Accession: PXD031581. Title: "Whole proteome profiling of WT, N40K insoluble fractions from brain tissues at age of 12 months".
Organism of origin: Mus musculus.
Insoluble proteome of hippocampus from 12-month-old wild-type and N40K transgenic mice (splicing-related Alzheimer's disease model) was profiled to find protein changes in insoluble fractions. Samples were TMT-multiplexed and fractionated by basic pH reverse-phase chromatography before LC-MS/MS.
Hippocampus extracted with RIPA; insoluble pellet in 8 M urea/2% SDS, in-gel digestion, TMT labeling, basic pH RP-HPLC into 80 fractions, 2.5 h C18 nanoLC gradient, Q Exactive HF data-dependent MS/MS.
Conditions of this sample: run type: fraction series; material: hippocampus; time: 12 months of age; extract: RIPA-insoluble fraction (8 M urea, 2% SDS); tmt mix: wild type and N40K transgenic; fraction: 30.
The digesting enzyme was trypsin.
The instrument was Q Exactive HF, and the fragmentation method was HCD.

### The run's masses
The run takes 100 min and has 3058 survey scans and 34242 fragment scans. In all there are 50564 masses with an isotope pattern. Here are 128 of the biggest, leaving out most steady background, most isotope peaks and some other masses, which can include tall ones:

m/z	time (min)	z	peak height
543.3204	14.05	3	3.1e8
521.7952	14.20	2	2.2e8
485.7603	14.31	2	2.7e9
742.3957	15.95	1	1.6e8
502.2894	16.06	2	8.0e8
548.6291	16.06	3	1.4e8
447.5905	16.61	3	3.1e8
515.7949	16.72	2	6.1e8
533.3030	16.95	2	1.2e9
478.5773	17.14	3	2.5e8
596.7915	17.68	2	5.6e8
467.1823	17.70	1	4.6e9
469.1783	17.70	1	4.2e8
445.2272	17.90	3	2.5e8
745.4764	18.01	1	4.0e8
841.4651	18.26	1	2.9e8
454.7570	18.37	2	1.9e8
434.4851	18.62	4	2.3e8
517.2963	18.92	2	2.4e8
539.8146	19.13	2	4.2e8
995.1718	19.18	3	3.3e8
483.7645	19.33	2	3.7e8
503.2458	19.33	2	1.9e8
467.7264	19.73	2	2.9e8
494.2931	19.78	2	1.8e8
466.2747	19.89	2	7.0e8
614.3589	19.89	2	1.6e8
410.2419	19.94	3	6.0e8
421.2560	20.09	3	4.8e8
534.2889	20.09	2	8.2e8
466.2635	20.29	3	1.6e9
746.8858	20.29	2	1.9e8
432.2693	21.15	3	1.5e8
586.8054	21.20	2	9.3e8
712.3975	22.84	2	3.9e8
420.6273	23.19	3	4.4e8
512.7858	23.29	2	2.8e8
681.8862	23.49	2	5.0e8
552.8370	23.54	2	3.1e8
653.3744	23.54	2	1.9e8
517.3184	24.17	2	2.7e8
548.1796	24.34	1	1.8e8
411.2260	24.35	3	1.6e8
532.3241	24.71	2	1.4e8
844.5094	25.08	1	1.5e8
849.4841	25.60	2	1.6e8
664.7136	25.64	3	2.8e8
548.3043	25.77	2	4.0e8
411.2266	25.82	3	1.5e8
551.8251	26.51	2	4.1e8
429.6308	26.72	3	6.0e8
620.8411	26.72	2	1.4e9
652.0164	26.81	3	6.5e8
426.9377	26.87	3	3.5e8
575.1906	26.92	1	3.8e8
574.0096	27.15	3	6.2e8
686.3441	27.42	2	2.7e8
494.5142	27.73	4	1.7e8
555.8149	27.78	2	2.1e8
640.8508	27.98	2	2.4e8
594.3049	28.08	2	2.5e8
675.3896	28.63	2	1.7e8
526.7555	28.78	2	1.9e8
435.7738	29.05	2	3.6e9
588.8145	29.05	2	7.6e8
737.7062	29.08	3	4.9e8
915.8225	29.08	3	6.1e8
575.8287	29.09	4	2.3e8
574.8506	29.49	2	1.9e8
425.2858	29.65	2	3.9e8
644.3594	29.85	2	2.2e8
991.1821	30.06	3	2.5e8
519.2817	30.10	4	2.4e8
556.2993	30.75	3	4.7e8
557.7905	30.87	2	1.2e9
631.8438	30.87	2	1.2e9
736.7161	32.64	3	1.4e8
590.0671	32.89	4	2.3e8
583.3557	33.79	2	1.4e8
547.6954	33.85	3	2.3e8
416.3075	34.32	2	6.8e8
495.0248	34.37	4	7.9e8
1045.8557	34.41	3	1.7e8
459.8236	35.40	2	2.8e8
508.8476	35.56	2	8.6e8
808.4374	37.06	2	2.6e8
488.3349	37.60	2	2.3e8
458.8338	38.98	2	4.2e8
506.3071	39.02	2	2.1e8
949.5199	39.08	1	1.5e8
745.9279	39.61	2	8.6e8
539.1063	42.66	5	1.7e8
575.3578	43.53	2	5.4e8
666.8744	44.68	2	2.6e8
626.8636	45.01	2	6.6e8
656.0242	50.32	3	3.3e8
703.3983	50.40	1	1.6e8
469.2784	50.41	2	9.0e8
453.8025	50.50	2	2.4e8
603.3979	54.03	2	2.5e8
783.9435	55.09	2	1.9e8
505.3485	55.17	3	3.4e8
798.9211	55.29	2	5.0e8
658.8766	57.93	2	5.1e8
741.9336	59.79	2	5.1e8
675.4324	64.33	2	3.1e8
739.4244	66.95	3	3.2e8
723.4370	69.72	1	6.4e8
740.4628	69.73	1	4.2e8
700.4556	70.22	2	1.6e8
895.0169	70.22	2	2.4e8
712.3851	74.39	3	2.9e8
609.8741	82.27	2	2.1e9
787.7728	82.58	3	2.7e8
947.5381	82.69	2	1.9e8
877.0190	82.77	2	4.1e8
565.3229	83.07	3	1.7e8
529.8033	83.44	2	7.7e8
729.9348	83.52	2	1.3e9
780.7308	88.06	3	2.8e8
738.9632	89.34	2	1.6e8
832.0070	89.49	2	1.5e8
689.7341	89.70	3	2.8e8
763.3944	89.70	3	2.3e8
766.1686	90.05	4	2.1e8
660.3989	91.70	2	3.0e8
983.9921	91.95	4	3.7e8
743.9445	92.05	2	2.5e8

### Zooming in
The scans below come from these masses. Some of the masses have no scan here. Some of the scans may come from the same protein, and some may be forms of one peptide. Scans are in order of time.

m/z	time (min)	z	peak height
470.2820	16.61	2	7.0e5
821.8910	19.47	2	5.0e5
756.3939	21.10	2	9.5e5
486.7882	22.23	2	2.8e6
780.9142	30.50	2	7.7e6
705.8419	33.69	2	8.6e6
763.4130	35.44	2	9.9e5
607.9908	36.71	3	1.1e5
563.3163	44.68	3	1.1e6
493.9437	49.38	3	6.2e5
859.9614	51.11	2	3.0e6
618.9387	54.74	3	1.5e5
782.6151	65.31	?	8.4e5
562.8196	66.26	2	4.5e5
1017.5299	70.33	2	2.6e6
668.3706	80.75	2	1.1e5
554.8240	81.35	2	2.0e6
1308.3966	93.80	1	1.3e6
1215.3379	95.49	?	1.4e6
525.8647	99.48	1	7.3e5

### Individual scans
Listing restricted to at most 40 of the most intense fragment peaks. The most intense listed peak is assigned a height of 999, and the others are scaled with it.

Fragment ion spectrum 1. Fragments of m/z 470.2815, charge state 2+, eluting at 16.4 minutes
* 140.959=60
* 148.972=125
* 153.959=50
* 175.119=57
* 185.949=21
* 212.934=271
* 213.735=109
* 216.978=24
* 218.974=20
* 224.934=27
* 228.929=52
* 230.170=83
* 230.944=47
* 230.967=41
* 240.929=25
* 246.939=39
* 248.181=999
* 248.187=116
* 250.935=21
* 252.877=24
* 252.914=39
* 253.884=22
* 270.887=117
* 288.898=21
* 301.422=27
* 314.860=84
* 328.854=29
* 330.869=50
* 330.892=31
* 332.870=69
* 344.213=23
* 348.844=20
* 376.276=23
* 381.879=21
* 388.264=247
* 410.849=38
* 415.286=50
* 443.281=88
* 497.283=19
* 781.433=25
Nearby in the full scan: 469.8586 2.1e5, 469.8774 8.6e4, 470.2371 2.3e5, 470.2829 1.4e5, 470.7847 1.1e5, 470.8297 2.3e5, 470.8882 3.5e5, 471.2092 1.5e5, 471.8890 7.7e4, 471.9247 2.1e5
Candidate: (tmt)-GGVPPQR
Match probability: 90%
Source protein: Small ribosomal subunit protein mS40 (Mrps18b, Q99N84)
Annotation:
* 140.959=60 (unknown)
* 148.972=125 (unknown)
* 153.959=50 (unknown)
* 175.119=57 (y1)
* 185.949=21 (unknown)
* 212.934=271 (unknown)
* 213.735=109 (unknown)
* 216.978=24 (unknown)
* 218.974=20 (unknown)
* 224.934=27 (unknown)
* 228.929=52 (unknown)
* 230.170=83 (tag ion)
* 230.944=47 (unknown)
* 230.967=41 (unknown)
* 240.929=25 (unknown)
* 246.939=39 (unknown)
* 248.181=999 (unknown)
* 248.187=116 (unknown)
* 250.935=21 (unknown)
* 252.877=24 (unknown)
* 252.914=39 (unknown)
* 253.884=22 (unknown)
* 270.887=117 (unknown)
* 288.898=21 (unknown)
* 301.422=27 (unknown)
* 314.860=84 (unknown)
* 328.854=29 (unknown)
* 330.869=50 (unknown)
* 330.892=31 (unknown)
* 332.870=69 (unknown)
* 344.213=23 (b2)
* 348.844=20 (unknown)
* 376.276=23 (unknown)
* 381.879=21 (unknown)
* 388.264=247 (unknown)
* 410.849=38 (unknown)
* 415.286=50 (a3)
* 443.281=88 (b3)
* 497.283=19 (y4)
* 781.433=25 (unknown)

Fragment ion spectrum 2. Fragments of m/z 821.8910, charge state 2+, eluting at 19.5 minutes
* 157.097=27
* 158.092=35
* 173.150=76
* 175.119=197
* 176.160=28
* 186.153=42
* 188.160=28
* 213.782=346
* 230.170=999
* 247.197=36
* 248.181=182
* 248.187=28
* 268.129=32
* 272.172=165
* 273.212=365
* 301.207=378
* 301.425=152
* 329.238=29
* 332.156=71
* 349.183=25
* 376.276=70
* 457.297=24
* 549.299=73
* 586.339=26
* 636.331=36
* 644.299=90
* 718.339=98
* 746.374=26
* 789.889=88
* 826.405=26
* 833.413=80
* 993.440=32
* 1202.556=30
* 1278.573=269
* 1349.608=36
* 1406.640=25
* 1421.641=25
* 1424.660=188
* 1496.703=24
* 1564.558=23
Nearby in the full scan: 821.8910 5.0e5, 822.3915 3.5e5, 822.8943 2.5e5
Candidate: (tmt)-APSTC(cam)GGM(ox)SVTSSR
Match probability: 99%
Source protein: Keratin, type I cytoskeletal 16 (Krt16, Q9Z2K1) (or a close relative), a common contaminant
Annotation:
* 157.097=27 (unknown)
* 158.092=35 (y1-NH3)
* 173.150=76 (unknown)
* 175.119=197 (y1)
* 176.160=28 (unknown)
* 186.153=42 (unknown)
* 188.160=28 (unknown)
* 213.782=346 (unknown)
* 230.170=999 (tag ion)
* 247.197=36 (unknown)
* 248.181=182 (unknown)
* 248.187=28 (unknown)
* 268.129=32 (unknown)
* 272.172=165 (unknown)
* 273.212=365 (a1)
* 301.207=378 (b1)
* 301.425=152 (unknown)
* 329.238=29 (unknown)
* 332.156=71 (y3-NH3)
* 349.183=25 (y3)
* 376.276=70 (unknown)
* 457.297=24 (a3)
* 549.299=73 (y5)
* 586.339=26 (b4)
* 636.331=36 (y6)
* 644.299=90 (unknown)
* 718.339=98 (unknown)
* 746.374=26 (b5)
* 789.889=88 (parent-CH4SO++)
* 826.405=26 (unknown)
* 833.413=80 (y9-CH4SO)
* 993.440=32 (y10-CH4SO)
* 1202.556=30 (unknown)
* 1278.573=269 (y13-CH4SO)
* 1349.608=36 (unknown)
* 1406.640=25 (unknown)
* 1421.641=25 (unknown)
* 1424.660=188 (unknown)
* 1496.703=24 (unknown)
* 1564.558=23 (unknown)

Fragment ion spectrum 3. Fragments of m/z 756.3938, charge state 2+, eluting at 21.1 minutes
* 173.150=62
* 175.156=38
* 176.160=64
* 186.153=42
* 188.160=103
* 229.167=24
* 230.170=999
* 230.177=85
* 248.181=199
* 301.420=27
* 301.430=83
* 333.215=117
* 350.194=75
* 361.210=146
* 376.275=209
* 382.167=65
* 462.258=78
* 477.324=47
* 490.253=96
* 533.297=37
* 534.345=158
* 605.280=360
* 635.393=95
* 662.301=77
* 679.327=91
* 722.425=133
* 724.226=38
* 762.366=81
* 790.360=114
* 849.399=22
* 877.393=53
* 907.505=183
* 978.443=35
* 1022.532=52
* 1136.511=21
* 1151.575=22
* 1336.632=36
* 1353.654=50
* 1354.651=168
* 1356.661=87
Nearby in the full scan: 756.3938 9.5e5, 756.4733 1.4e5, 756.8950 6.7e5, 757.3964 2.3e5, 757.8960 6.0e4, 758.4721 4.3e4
Candidate: (tmt)-MEDSPTM(ox)VK(tmt)
Match probability: 95%
Source protein: Isoform 2 of Urea transporter 1 (Slc14a1, Q8VHL0-2) (or a close relative)
Annotation:
* 173.150=62 (unknown)
* 175.156=38 (unknown)
* 176.160=64 (unknown)
* 186.153=42 (unknown)
* 188.160=103 (unknown)
* 229.167=24 (unknown)
* 230.170=999 (tag ion)
* 230.177=85 (unknown)
* 248.181=199 (unknown)
* 301.420=27 (unknown)
* 301.430=83 (unknown)
* 333.215=117 (a1)
* 350.194=75 (unknown)
* 361.210=146 (b1)
* 376.275=209 (y1)
* 382.167=65 (unknown)
* 462.258=78 (a2)
* 477.324=47 (unknown)
* 490.253=96 (b2)
* 533.297=37 (unknown)
* 534.345=158 (unknown)
* 605.280=360 (b3)
* 635.393=95 (unknown)
* 662.301=77 (unknown)
* 679.327=91 (unknown)
* 722.425=133 (unknown)
* 724.226=38 (unknown)
* 762.366=81 (unknown)
* 790.360=114 (unknown)
* 849.399=22 (unknown)
* 877.393=53 (unknown)
* 907.505=183 (y6)
* 978.443=35 (unknown)
* 1022.532=52 (y7)
* 1136.511=21 (b8)
* 1151.575=22 (y8)
* 1336.632=36 (unknown)
* 1353.654=50 (unknown)
* 1354.651=168 (unknown)
* 1356.661=87 (unknown)

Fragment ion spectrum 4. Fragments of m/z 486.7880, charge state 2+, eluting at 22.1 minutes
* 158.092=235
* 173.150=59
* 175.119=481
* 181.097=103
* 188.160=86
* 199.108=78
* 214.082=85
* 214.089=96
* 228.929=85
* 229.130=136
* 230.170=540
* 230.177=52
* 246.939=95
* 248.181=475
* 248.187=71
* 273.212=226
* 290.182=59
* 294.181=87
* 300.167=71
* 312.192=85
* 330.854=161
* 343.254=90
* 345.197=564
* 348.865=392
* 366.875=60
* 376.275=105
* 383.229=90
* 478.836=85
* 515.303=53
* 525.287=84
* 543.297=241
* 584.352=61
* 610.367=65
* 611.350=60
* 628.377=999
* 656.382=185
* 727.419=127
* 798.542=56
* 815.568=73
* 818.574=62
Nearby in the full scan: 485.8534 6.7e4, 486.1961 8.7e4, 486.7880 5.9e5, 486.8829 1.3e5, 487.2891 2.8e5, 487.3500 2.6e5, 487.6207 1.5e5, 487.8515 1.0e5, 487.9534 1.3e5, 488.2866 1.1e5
Candidate: (tmt)-DPTLAAR
Match probability: 99%
Source protein: NT-3 growth factor receptor (Ntrk3, Q6VNS1)
Annotation:
* 158.092=235 (y1-NH3)
* 173.150=59 (unknown)
* 175.119=481 (y1)
* 181.097=103 (internal PT-H2O)
* 188.160=86 (unknown)
* 199.108=78 (internal PT)
* 214.082=85 (unknown)
* 214.089=96 (unknown)
* 228.929=85 (unknown)
* 229.130=136 (y2-NH3)
* 230.170=540 (tag ion)
* 230.177=52 (unknown)
* 246.939=95 (unknown)
* 248.181=475 (unknown)
* 248.187=71 (unknown)
* 273.212=226 (unknown)
* 290.182=59 (unknown)
* 294.181=87 (internal PTL-H2O)
* 300.167=71 (y3-NH3)
* 312.192=85 (internal PTL)
* 330.854=161 (unknown)
* 343.254=90 (unknown)
* 345.197=564 (b1)
* 348.865=392 (unknown)
* 366.875=60 (unknown)
* 376.275=105 (unknown)
* 383.229=90 (internal PTLA)
* 478.836=85 (unknown)
* 515.303=53 (a3)
* 525.287=84 (b3-H2O)
* 543.297=241 (b3)
* 584.352=61 (unknown)
* 610.367=65 (y6-H2O)
* 611.350=60 (y6-NH3)
* 628.377=999 (y6)
* 656.382=185 (b4)
* 727.419=127 (b5)
* 798.542=56 (unknown)
* 815.568=73 (unknown)
* 818.574=62 (unknown)

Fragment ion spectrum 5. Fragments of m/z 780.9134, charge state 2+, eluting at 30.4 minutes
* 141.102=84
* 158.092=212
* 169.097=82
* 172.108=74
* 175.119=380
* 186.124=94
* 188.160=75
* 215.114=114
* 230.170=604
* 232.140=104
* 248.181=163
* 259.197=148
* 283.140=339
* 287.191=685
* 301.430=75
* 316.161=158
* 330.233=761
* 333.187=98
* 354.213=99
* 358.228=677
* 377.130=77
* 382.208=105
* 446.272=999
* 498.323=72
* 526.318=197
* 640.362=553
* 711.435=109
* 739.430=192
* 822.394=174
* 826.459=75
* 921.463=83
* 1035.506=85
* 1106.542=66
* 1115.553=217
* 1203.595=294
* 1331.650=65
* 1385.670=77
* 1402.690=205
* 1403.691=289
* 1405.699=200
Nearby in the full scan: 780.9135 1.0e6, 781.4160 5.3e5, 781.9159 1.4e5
Candidate: (tmt)-GAPANVSSSDLTGR
Match probability: 99%
Source protein: Casein kinase I isoform epsilon (Csnk1e, Q9JMK2)
Annotation:
* 141.102=84 (internal AP-CO)
* 158.092=212 (y1-NH3)
* 169.097=82 (internal AP)
* 172.108=74 (unknown)
* 175.119=380 (y1)
* 186.124=94 (unknown)
* 188.160=75 (unknown)
* 215.114=114 (y2-NH3)
* 230.170=604 (tag ion)
* 232.140=104 (y2)
* 248.181=163 (unknown)
* 259.197=148 (a1)
* 283.140=339 (internal PAN)
* 287.191=685 (b1)
* 301.430=75 (unknown)
* 316.161=158 (y3-NH3)
* 330.233=761 (a2)
* 333.187=98 (y3)
* 354.213=99 (unknown)
* 358.228=677 (b2)
* 377.130=77 (internal SSSD)
* 382.208=105 (internal PANV)
* 446.272=999 (y4)
* 498.323=72 (a4)
* 526.318=197 (b4)
* 640.362=553 (b5)
* 711.435=109 (a6)
* 739.430=192 (b6)
* 822.394=174 (y8)
* 826.459=75 (b7)
* 921.463=83 (y9)
* 1035.506=85 (y10)
* 1106.542=66 (y11)
* 1115.553=217 (b10)
* 1203.595=294 (y12)
* 1331.650=65 (unknown)
* 1385.670=77 (unknown)
* 1402.690=205 (unknown)
* 1403.691=289 (unknown)
* 1405.699=200 (unknown)

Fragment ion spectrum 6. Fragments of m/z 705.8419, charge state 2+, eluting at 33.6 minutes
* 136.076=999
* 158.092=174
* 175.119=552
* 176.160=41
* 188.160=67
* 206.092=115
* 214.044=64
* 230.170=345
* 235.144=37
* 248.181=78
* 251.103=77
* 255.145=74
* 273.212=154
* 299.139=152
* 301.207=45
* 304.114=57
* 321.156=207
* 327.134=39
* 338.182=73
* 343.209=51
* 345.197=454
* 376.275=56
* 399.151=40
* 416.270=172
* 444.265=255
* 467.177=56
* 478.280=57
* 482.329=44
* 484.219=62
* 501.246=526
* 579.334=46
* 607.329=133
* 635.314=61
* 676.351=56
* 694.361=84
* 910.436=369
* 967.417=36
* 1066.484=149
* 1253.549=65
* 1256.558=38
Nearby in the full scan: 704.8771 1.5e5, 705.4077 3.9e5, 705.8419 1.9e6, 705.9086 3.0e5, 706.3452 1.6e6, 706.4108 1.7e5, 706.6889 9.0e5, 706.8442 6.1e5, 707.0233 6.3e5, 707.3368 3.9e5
Candidate: (tmt)-DVYSTDYYR
Match probability: 99%
Source protein: NT-3 growth factor receptor (Ntrk3, Q6VNS1) (or a close relative)
Annotation:
* 136.076=999 (imm(Y))
* 158.092=174 (y1-NH3)
* 175.119=552 (y1)
* 176.160=41 (unknown)
* 188.160=67 (unknown)
* 206.092=115 (unknown)
* 214.044=64 (unknown)
* 230.170=345 (tag ion)
* 235.144=37 (unknown)
* 248.181=78 (unknown)
* 251.103=77 (internal YS)
* 255.145=74 (unknown)
* 273.212=154 (unknown)
* 299.139=152 (internal YY-CO)
* 301.207=45 (unknown)
* 304.114=57 (internal STD)
* 321.156=207 (y2-NH3)
* 327.134=39 (internal YY)
* 338.182=73 (y2)
* 343.209=51 (unknown)
* 345.197=454 (b1)
* 376.275=56 (unknown)
* 399.151=40 (unknown)
* 416.270=172 (a2)
* 444.265=255 (b2)
* 467.177=56 (internal YSTD)
* 478.280=57 (unknown)
* 482.329=44 (unknown)
* 484.219=62 (unknown)
* 501.246=526 (y3)
* 579.334=46 (a3)
* 607.329=133 (b3)
* 635.314=61 (unknown)
* 676.351=56 (b4-H2O)
* 694.361=84 (b4)
* 910.436=369 (b6)
* 967.417=36 (y7)
* 1066.484=149 (y8)
* 1253.549=65 (unknown)
* 1256.558=38 (unknown)

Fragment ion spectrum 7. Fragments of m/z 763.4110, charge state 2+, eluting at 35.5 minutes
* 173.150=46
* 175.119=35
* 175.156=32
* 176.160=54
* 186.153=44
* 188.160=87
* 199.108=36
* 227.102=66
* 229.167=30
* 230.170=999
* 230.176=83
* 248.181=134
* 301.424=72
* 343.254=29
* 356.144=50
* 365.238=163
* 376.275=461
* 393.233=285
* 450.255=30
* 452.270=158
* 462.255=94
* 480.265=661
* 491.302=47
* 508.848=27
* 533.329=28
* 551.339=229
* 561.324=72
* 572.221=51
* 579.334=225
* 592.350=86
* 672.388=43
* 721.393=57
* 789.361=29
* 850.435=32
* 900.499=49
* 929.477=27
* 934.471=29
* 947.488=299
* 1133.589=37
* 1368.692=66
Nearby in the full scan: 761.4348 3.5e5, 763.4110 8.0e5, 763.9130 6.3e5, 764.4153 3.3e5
Candidate: (tmt)-YSVPEETDK(tmt)
Match probability: 99%
Source protein: MKIAA0327 protein (Pcdhga8, Q5DTQ9)
Annotation:
* 173.150=46 (unknown)
* 175.119=35 (unknown)
* 175.156=32 (unknown)
* 176.160=54 (unknown)
* 186.153=44 (unknown)
* 188.160=87 (unknown)
* 199.108=36 (internal PE-CO)
* 227.102=66 (internal PE)
* 229.167=30 (unknown)
* 230.170=999 (tag ion)
* 230.176=83 (unknown)
* 248.181=134 (unknown)
* 301.424=72 (unknown)
* 343.254=29 (unknown)
* 356.144=50 (internal PEE)
* 365.238=163 (a1)
* 376.275=461 (y1)
* 393.233=285 (b1)
* 450.255=30 (unknown)
* 452.270=158 (a2)
* 462.255=94 (b2-H2O)
* 480.265=661 (b2)
* 491.302=47 (y2)
* 508.848=27 (unknown)
* 533.329=28 (unknown)
* 551.339=229 (a3)
* 561.324=72 (b3-H2O)
* 572.221=51 (internal PEETD)
* 579.334=225 (b3)
* 592.350=86 (y3)
* 672.388=43 (unknown)
* 721.393=57 (y4)
* 789.361=29 (unknown)
* 850.435=32 (y5)
* 900.499=49 (unknown)
* 929.477=27 (y6-H2O)
* 934.471=29 (b6)
* 947.488=299 (y6)
* 1133.589=37 (y8)
* 1368.692=66 (unknown)

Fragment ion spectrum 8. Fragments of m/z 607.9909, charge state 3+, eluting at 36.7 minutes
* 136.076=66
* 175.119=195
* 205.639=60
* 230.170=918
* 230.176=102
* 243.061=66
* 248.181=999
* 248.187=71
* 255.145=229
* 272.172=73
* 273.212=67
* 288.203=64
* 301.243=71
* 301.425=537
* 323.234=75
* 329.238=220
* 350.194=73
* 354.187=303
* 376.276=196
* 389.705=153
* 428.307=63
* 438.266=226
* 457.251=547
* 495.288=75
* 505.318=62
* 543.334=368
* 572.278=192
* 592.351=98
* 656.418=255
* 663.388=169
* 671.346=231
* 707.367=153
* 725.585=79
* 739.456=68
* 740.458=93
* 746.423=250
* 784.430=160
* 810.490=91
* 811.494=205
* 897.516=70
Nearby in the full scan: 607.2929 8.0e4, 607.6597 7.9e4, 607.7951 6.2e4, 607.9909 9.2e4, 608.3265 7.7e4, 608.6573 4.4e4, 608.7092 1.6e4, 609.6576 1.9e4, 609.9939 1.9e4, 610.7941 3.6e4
Candidate: (tmt)-AHGPDAM(ox)ILVDGQPR
Match probability: 99%
Source protein: NT-3 growth factor receptor (Ntrk3, Q6VNS1)
Annotation:
* 136.076=66 (unknown)
* 175.119=195 (y1)
* 205.639=60 (unknown)
* 230.170=918 (tag ion)
* 230.176=102 (unknown)
* 243.061=66 (unknown)
* 248.181=999 (unknown)
* 248.187=71 (unknown)
* 255.145=229 (y2-NH3)
* 272.172=73 (y2)
* 273.212=67 (a1)
* 288.203=64 (unknown)
* 301.243=71 (unknown)
* 301.425=537 (unknown)
* 323.234=75 (unknown)
* 329.238=220 (unknown)
* 350.194=73 (unknown)
* 354.187=303 (b5++)
* 376.276=196 (unknown)
* 389.705=153 (b6++)
* 428.307=63 (unknown)
* 438.266=226 (b2)
* 457.251=547 (y4)
* 495.288=75 (b3)
* 505.318=62 (unknown)
* 543.334=368 (unknown)
* 572.278=192 (y5)
* 592.351=98 (unknown)
* 656.418=255 (unknown)
* 663.388=169 (unknown)
* 671.346=231 (y6)
* 707.367=153 (b5)
* 725.585=79 (unknown)
* 739.456=68 (unknown)
* 740.458=93 (unknown)
* 746.423=250 (unknown)
* 784.430=160 (y7)
* 810.490=91 (unknown)
* 811.494=205 (unknown)
* 897.516=70 (y8)

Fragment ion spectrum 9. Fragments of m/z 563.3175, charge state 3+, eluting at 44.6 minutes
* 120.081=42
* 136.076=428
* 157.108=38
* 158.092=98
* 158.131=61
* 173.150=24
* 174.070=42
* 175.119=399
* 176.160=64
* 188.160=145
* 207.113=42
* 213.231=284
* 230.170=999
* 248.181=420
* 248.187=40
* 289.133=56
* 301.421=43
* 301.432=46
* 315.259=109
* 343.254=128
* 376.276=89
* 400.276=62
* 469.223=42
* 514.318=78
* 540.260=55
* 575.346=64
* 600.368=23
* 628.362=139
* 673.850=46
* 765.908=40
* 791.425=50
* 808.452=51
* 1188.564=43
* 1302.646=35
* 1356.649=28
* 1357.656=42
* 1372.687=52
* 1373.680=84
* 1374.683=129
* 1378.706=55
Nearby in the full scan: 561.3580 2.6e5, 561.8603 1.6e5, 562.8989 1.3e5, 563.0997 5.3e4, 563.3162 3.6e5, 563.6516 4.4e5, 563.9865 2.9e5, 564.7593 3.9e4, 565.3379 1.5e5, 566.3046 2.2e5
Candidate: (tmt)-IGNNYK(tmt)AYMR
Match probability: 99%
Source protein: Synapsin-2 (Syn2, Q64332)
Annotation:
* 120.081=42 (unknown)
* 136.076=428 (imm(Y))
* 157.108=38 (y1-H2O)
* 158.092=98 (y1-NH3)
* 158.131=61 (unknown)
* 173.150=24 (unknown)
* 174.070=42 (unknown)
* 175.119=399 (y1)
* 176.160=64 (unknown)
* 188.160=145 (unknown)
* 207.113=42 (unknown)
* 213.231=284 (unknown)
* 230.170=999 (tag ion)
* 248.181=420 (unknown)
* 248.187=40 (unknown)
* 289.133=56 (y2-NH3)
* 301.421=43 (unknown)
* 301.432=46 (unknown)
* 315.259=109 (a1)
* 343.254=128 (b1)
* 376.276=89 (unknown)
* 400.276=62 (b2)
* 469.223=42 (y3)
* 514.318=78 (b3)
* 540.260=55 (y4)
* 575.346=64 (unknown)
* 600.368=23 (a4)
* 628.362=139 (b4)
* 673.850=46 (unknown)
* 765.908=40 (unknown)
* 791.425=50 (b5)
* 808.452=51 (unknown)
* 1188.564=43 (unknown)
* 1302.646=35 (unknown)
* 1356.649=28 (unknown)
* 1357.656=42 (unknown)
* 1372.687=52 (unknown)
* 1373.680=84 (unknown)
* 1374.683=129 (unknown)
* 1378.706=55 (unknown)

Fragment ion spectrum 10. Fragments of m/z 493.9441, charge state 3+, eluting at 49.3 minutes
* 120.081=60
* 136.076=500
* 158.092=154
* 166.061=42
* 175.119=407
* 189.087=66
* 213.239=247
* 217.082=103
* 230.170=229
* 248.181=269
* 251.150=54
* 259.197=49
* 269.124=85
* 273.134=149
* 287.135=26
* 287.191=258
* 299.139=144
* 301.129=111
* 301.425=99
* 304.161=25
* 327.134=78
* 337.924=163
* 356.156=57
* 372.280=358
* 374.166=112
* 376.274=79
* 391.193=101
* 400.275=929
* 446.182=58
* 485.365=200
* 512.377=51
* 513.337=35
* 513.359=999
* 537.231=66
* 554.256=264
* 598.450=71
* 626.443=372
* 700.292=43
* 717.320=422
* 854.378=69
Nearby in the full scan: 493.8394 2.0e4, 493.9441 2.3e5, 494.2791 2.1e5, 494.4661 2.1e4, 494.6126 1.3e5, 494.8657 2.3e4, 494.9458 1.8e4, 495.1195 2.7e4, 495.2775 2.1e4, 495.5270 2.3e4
Candidate: (tmt)-GLILHYYSER
Match probability: 99%
Source protein: Guanylate cyclase soluble subunit beta-1 (Gucy1b1, O54865)
Annotation:
* 120.081=60 (unknown)
* 136.076=500 (imm(Y))
* 158.092=154 (y1-NH3)
* 166.061=42 (unknown)
* 175.119=407 (y1)
* 189.087=66 (internal SE-CO)
* 213.239=247 (unknown)
* 217.082=103 (internal SE)
* 230.170=229 (tag ion)
* 248.181=269 (unknown)
* 251.150=54 (internal LH)
* 259.197=49 (a1)
* 269.124=85 (unknown)
* 273.134=149 (internal HY-CO)
* 287.135=26 (y2-NH3)
* 287.191=258 (b1)
* 299.139=144 (internal YY-CO)
* 301.129=111 (internal HY)
* 301.425=99 (unknown)
* 304.161=25 (y2)
* 327.134=78 (internal YY)
* 337.924=163 (unknown)
* 356.156=57 (unknown)
* 372.280=358 (a2)
* 374.166=112 (y3-NH3)
* 376.274=79 (unknown)
* 391.193=101 (y3)
* 400.275=929 (b2)
* 446.182=58 (unknown)
* 485.365=200 (a3)
* 512.377=51 (unknown)
* 513.337=35 (unknown)
* 513.359=999 (b3)
* 537.231=66 (y4-NH3)
* 554.256=264 (y4)
* 598.450=71 (a4)
* 626.443=372 (b4)
* 700.292=43 (y5-NH3)
* 717.320=422 (y5)
* 854.378=69 (y6)

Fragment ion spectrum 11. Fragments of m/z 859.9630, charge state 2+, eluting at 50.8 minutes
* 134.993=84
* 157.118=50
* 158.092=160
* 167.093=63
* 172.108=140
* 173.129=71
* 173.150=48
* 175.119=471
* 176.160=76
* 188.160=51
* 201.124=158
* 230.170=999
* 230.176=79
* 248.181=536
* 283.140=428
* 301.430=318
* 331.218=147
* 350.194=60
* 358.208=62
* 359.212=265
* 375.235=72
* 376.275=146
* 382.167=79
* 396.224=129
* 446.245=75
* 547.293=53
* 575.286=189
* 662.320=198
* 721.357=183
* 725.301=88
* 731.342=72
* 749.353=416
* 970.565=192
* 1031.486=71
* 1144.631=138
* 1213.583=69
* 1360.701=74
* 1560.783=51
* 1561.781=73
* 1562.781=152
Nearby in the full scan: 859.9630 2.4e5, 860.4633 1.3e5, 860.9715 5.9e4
Candidate: (tmt)-ESESSPGQLSISLR
Match probability: 99%
Source protein: Tyrosine-protein kinase ABL2 (Abl2, Q4JIM5)
Annotation:
* 134.993=84 (unknown)
* 157.118=50 (unknown)
* 158.092=160 (y1-NH3)
* 167.093=63 (unknown)
* 172.108=140 (unknown)
* 173.129=71 (internal LS-CO)
* 173.150=48 (unknown)
* 175.119=471 (y1)
* 176.160=76 (unknown)
* 188.160=51 (unknown)
* 201.124=158 (internal LS)
* 230.170=999 (tag ion)
* 230.176=79 (unknown)
* 248.181=536 (unknown)
* 283.140=428 (internal PGQ)
* 301.430=318 (unknown)
* 331.218=147 (a1)
* 350.194=60 (unknown)
* 358.208=62 (y3-NH3)
* 359.212=265 (b1)
* 375.235=72 (y3)
* 376.275=146 (unknown)
* 382.167=79 (unknown)
* 396.224=129 (internal PGQL)
* 446.245=75 (b2)
* 547.293=53 (a3)
* 575.286=189 (b3)
* 662.320=198 (b4)
* 721.357=183 (a5)
* 725.301=88 (unknown)
* 731.342=72 (b5-H2O)
* 749.353=416 (b5)
* 970.565=192 (y9)
* 1031.486=71 (b8)
* 1144.631=138 (y11)
* 1213.583=69 (b10-H2O)
* 1360.701=74 (y13)
* 1560.783=51 (unknown)
* 1561.781=73 (unknown)
* 1562.781=152 (unknown)

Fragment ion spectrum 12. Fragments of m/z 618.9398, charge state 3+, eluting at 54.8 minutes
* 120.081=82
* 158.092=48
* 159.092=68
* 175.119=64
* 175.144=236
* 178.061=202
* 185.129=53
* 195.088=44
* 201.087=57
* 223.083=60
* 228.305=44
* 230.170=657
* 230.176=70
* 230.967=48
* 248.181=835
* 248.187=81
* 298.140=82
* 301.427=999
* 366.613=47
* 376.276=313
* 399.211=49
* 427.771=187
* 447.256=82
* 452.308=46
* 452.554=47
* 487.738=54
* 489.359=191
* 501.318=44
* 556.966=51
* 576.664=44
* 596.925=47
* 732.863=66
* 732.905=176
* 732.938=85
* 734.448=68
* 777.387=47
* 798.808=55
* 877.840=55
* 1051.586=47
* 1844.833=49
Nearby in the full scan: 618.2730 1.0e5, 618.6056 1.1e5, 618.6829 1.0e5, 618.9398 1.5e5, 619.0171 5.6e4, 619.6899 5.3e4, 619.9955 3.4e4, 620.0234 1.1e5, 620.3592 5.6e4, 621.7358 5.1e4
Candidate: no reliable match

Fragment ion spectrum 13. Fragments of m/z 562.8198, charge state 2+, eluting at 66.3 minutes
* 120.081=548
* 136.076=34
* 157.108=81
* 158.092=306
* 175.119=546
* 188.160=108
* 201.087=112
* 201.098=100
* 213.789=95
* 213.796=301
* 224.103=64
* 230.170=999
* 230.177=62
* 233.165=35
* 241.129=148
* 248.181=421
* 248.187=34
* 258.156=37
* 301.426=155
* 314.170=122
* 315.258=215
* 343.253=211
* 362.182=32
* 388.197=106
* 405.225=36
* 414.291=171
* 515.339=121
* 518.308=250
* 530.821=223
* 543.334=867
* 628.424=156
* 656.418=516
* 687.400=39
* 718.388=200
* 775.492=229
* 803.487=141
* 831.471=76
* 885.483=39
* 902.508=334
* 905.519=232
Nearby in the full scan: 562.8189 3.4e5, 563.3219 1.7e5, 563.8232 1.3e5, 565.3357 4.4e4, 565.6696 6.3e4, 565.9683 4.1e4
Candidate: (tmt)-IAEIFM(ox)R
Match probability: 99%
Source protein: Peroxisomal 2,4-dienoyl-CoA reductase [(3E)-enoyl-CoA-producing] (Decr2, Q9WV68)
Annotation:
* 120.081=548 (imm(F))
* 136.076=34 (unknown)
* 157.108=81 (y1-H2O)
* 158.092=306 (y1-NH3)
* 175.119=546 (y1)
* 188.160=108 (unknown)
* 201.087=112 (internal AE)
* 201.098=100 (unknown)
* 213.789=95 (unknown)
* 213.796=301 (unknown)
* 224.103=64 (unknown)
* 230.170=999 (tag ion)
* 230.177=62 (unknown)
* 233.165=35 (unknown)
* 241.129=148 (unknown)
* 248.181=421 (unknown)
* 248.187=34 (unknown)
* 258.156=37 (y2-CH4SO)
* 301.426=155 (unknown)
* 314.170=122 (internal AEI)
* 315.258=215 (a1)
* 343.253=211 (b1)
* 362.182=32 (unknown)
* 388.197=106 (unknown)
* 405.225=36 (y3-CH4SO)
* 414.291=171 (b2)
* 515.339=121 (a3)
* 518.308=250 (y4-CH4SO)
* 530.821=223 (parent-CH4SO++)
* 543.334=867 (b3)
* 628.424=156 (a4)
* 656.418=516 (b4)
* 687.400=39 (unknown)
* 718.388=200 (y6-CH4SO)
* 775.492=229 (a5)
* 803.487=141 (b5)
* 831.471=76 (unknown)
* 885.483=39 (unknown)
* 902.508=334 (unknown)
* 905.519=232 (unknown)

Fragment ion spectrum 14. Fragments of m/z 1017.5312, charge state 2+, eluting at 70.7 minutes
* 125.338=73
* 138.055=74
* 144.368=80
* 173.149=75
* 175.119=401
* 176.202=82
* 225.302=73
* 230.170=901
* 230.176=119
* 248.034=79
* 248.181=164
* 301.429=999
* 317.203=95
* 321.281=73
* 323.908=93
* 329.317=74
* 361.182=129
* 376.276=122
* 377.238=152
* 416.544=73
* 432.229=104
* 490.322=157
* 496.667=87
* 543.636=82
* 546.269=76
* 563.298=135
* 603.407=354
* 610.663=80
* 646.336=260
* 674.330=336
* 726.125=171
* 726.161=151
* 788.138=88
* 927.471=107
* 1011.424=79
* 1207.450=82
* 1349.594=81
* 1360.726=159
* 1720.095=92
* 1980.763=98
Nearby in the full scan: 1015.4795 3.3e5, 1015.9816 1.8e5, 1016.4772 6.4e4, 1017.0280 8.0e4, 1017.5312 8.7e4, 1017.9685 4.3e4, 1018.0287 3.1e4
Candidate: not identified

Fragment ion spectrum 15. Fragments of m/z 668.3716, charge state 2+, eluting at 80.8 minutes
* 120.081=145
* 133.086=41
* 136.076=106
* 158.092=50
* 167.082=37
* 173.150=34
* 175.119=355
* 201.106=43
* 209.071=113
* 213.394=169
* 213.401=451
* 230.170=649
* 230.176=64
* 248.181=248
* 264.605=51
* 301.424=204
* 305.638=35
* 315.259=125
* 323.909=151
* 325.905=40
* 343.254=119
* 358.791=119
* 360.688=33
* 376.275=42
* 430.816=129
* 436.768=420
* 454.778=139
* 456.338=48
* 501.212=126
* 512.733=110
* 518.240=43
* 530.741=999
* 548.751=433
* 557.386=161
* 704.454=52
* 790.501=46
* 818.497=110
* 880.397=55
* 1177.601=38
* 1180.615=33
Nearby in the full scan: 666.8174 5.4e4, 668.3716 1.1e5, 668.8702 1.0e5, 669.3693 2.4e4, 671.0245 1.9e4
Candidate: (tmt)-ILTFNPMDR
Match probability: 99%
Source protein: Mitogen-activated protein kinase 4 (Mapk4, Q6P5G0)
Annotation:
* 120.081=145 (imm(F))
* 133.086=41 (unknown)
* 136.076=106 (unknown)
* 158.092=50 (y1-NH3)
* 167.082=37 (unknown)
* 173.150=34 (unknown)
* 175.119=355 (y1)
* 201.106=43 (unknown)
* 209.071=113 (unknown)
* 213.394=169 (unknown)
* 213.401=451 (unknown)
* 230.170=649 (tag ion)
* 230.176=64 (unknown)
* 248.181=248 (unknown)
* 264.605=51 (unknown)
* 301.424=204 (unknown)
* 305.638=35 (unknown)
* 315.259=125 (a1)
* 323.909=151 (unknown)
* 325.905=40 (unknown)
* 343.254=119 (b1)
* 358.791=119 (unknown)
* 360.688=33 (unknown)
* 376.275=42 (unknown)
* 430.816=129 (unknown)
* 436.768=420 (unknown)
* 454.778=139 (unknown)
* 456.338=48 (b2)
* 501.212=126 (y4-NH3)
* 512.733=110 (unknown)
* 518.240=43 (y4)
* 530.741=999 (unknown)
* 548.751=433 (unknown)
* 557.386=161 (b3)
* 704.454=52 (b4)
* 790.501=46 (a5)
* 818.497=110 (b5)
* 880.397=55 (y7)
* 1177.601=38 (unknown)
* 1180.615=33 (unknown)

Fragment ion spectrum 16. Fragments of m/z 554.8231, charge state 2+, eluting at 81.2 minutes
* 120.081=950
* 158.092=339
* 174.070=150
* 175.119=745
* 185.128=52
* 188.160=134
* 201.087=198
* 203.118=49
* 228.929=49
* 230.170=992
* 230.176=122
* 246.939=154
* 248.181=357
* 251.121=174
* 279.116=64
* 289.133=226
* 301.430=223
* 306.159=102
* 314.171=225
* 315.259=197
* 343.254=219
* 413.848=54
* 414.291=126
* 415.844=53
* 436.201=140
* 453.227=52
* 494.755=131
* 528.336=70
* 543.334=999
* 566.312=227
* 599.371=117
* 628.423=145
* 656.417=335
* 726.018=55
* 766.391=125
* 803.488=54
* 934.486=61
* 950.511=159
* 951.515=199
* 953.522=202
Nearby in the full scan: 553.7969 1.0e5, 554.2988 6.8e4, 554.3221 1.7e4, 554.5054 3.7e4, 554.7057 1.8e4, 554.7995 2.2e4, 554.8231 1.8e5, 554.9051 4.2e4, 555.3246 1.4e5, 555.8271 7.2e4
Compared with scan 13, this peptide measures about 15.99 Da lighter. Recurring here: scan 13's b1, b2, b3, b4, b5 and y1.
Candidate: (tmt)-IAEIFMR
Match probability: 99%
Source protein: Peroxisomal 2,4-dienoyl-CoA reductase [(3E)-enoyl-CoA-producing] (Decr2, Q9WV68)
Annotation:
* 120.081=950 (imm(F))
* 158.092=339 (y1-NH3)
* 174.070=150 (unknown)
* 175.119=745 (y1)
* 185.128=52 (unknown)
* 188.160=134 (unknown)
* 201.087=198 (internal AE)
* 203.118=49 (unknown)
* 228.929=49 (unknown)
* 230.170=992 (tag ion)
* 230.176=122 (unknown)
* 246.939=154 (unknown)
* 248.181=357 (unknown)
* 251.121=174 (internal FM-CO)
* 279.116=64 (internal FM)
* 289.133=226 (y2-NH3)
* 301.430=223 (unknown)
* 306.159=102 (y2)
* 314.171=225 (internal AEI)
* 315.259=197 (a1)
* 343.254=219 (b1)
* 413.848=54 (unknown)
* 414.291=126 (b2)
* 415.844=53 (unknown)
* 436.201=140 (y3-NH3)
* 453.227=52 (y3)
* 494.755=131 (unknown)
* 528.336=70 (unknown)
* 543.334=999 (b3)
* 566.312=227 (y4)
* 599.371=117 (unknown)
* 628.423=145 (a4)
* 656.417=335 (b4)
* 726.018=55 (unknown)
* 766.391=125 (y6)
* 803.488=54 (b5)
* 934.486=61 (unknown)
* 950.511=159 (unknown)
* 951.515=199 (unknown)
* 953.522=202 (unknown)

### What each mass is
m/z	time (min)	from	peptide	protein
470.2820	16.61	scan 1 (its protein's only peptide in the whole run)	(tmt)-GGVPPQR	Mrps18b (rests on one peptide)
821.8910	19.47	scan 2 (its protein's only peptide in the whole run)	(tmt)-APSTC(cam)GGM(ox)SVTSSR	Krt16 (or a close relative), a contaminant (rests on one peptide)
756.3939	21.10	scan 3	(tmt)-MEDSPTM(ox)VK(tmt)	Slc14a1 (or a close relative)
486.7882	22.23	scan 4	(tmt)-DPTLAAR	Ntrk3
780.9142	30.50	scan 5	(tmt)-GAPANVSSSDLTGR	Csnk1e
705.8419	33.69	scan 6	(tmt)-DVYSTDYYR	Ntrk3 (or a close relative)
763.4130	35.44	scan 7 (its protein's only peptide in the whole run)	(tmt)-YSVPEETDK(tmt)	Pcdhga8 (rests on one peptide)
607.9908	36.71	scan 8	(tmt)-AHGPDAM(ox)ILVDGQPR	Ntrk3
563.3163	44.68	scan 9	(tmt)-IGNNYK(tmt)AYMR	Syn2
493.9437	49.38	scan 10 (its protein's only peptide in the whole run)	(tmt)-GLILHYYSER	Gucy1b1 (rests on one peptide)
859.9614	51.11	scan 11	(tmt)-ESESSPGQLSISLR	Abl2
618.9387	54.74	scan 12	unknown	-
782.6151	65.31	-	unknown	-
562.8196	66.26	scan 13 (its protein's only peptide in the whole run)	(tmt)-IAEIFM(ox)R	Decr2 (rests on one peptide)
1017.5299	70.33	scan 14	unknown	-
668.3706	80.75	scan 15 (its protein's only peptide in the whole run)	(tmt)-ILTFNPMDR	Mapk4 (rests on one peptide)
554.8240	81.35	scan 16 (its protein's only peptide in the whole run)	(tmt)-IAEIFMR	Decr2 (rests on one peptide)
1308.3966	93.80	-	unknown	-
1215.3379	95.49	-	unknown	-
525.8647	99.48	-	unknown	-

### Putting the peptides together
- Scans 4, 6 and 8: 3 peptides of NT-3 growth factor receptor (Ntrk3, Q6VNS1). These scans cover residues 576-582, 631-645 and 703-711 of its 825 residues. 1 of the peptides could also come from a close relative.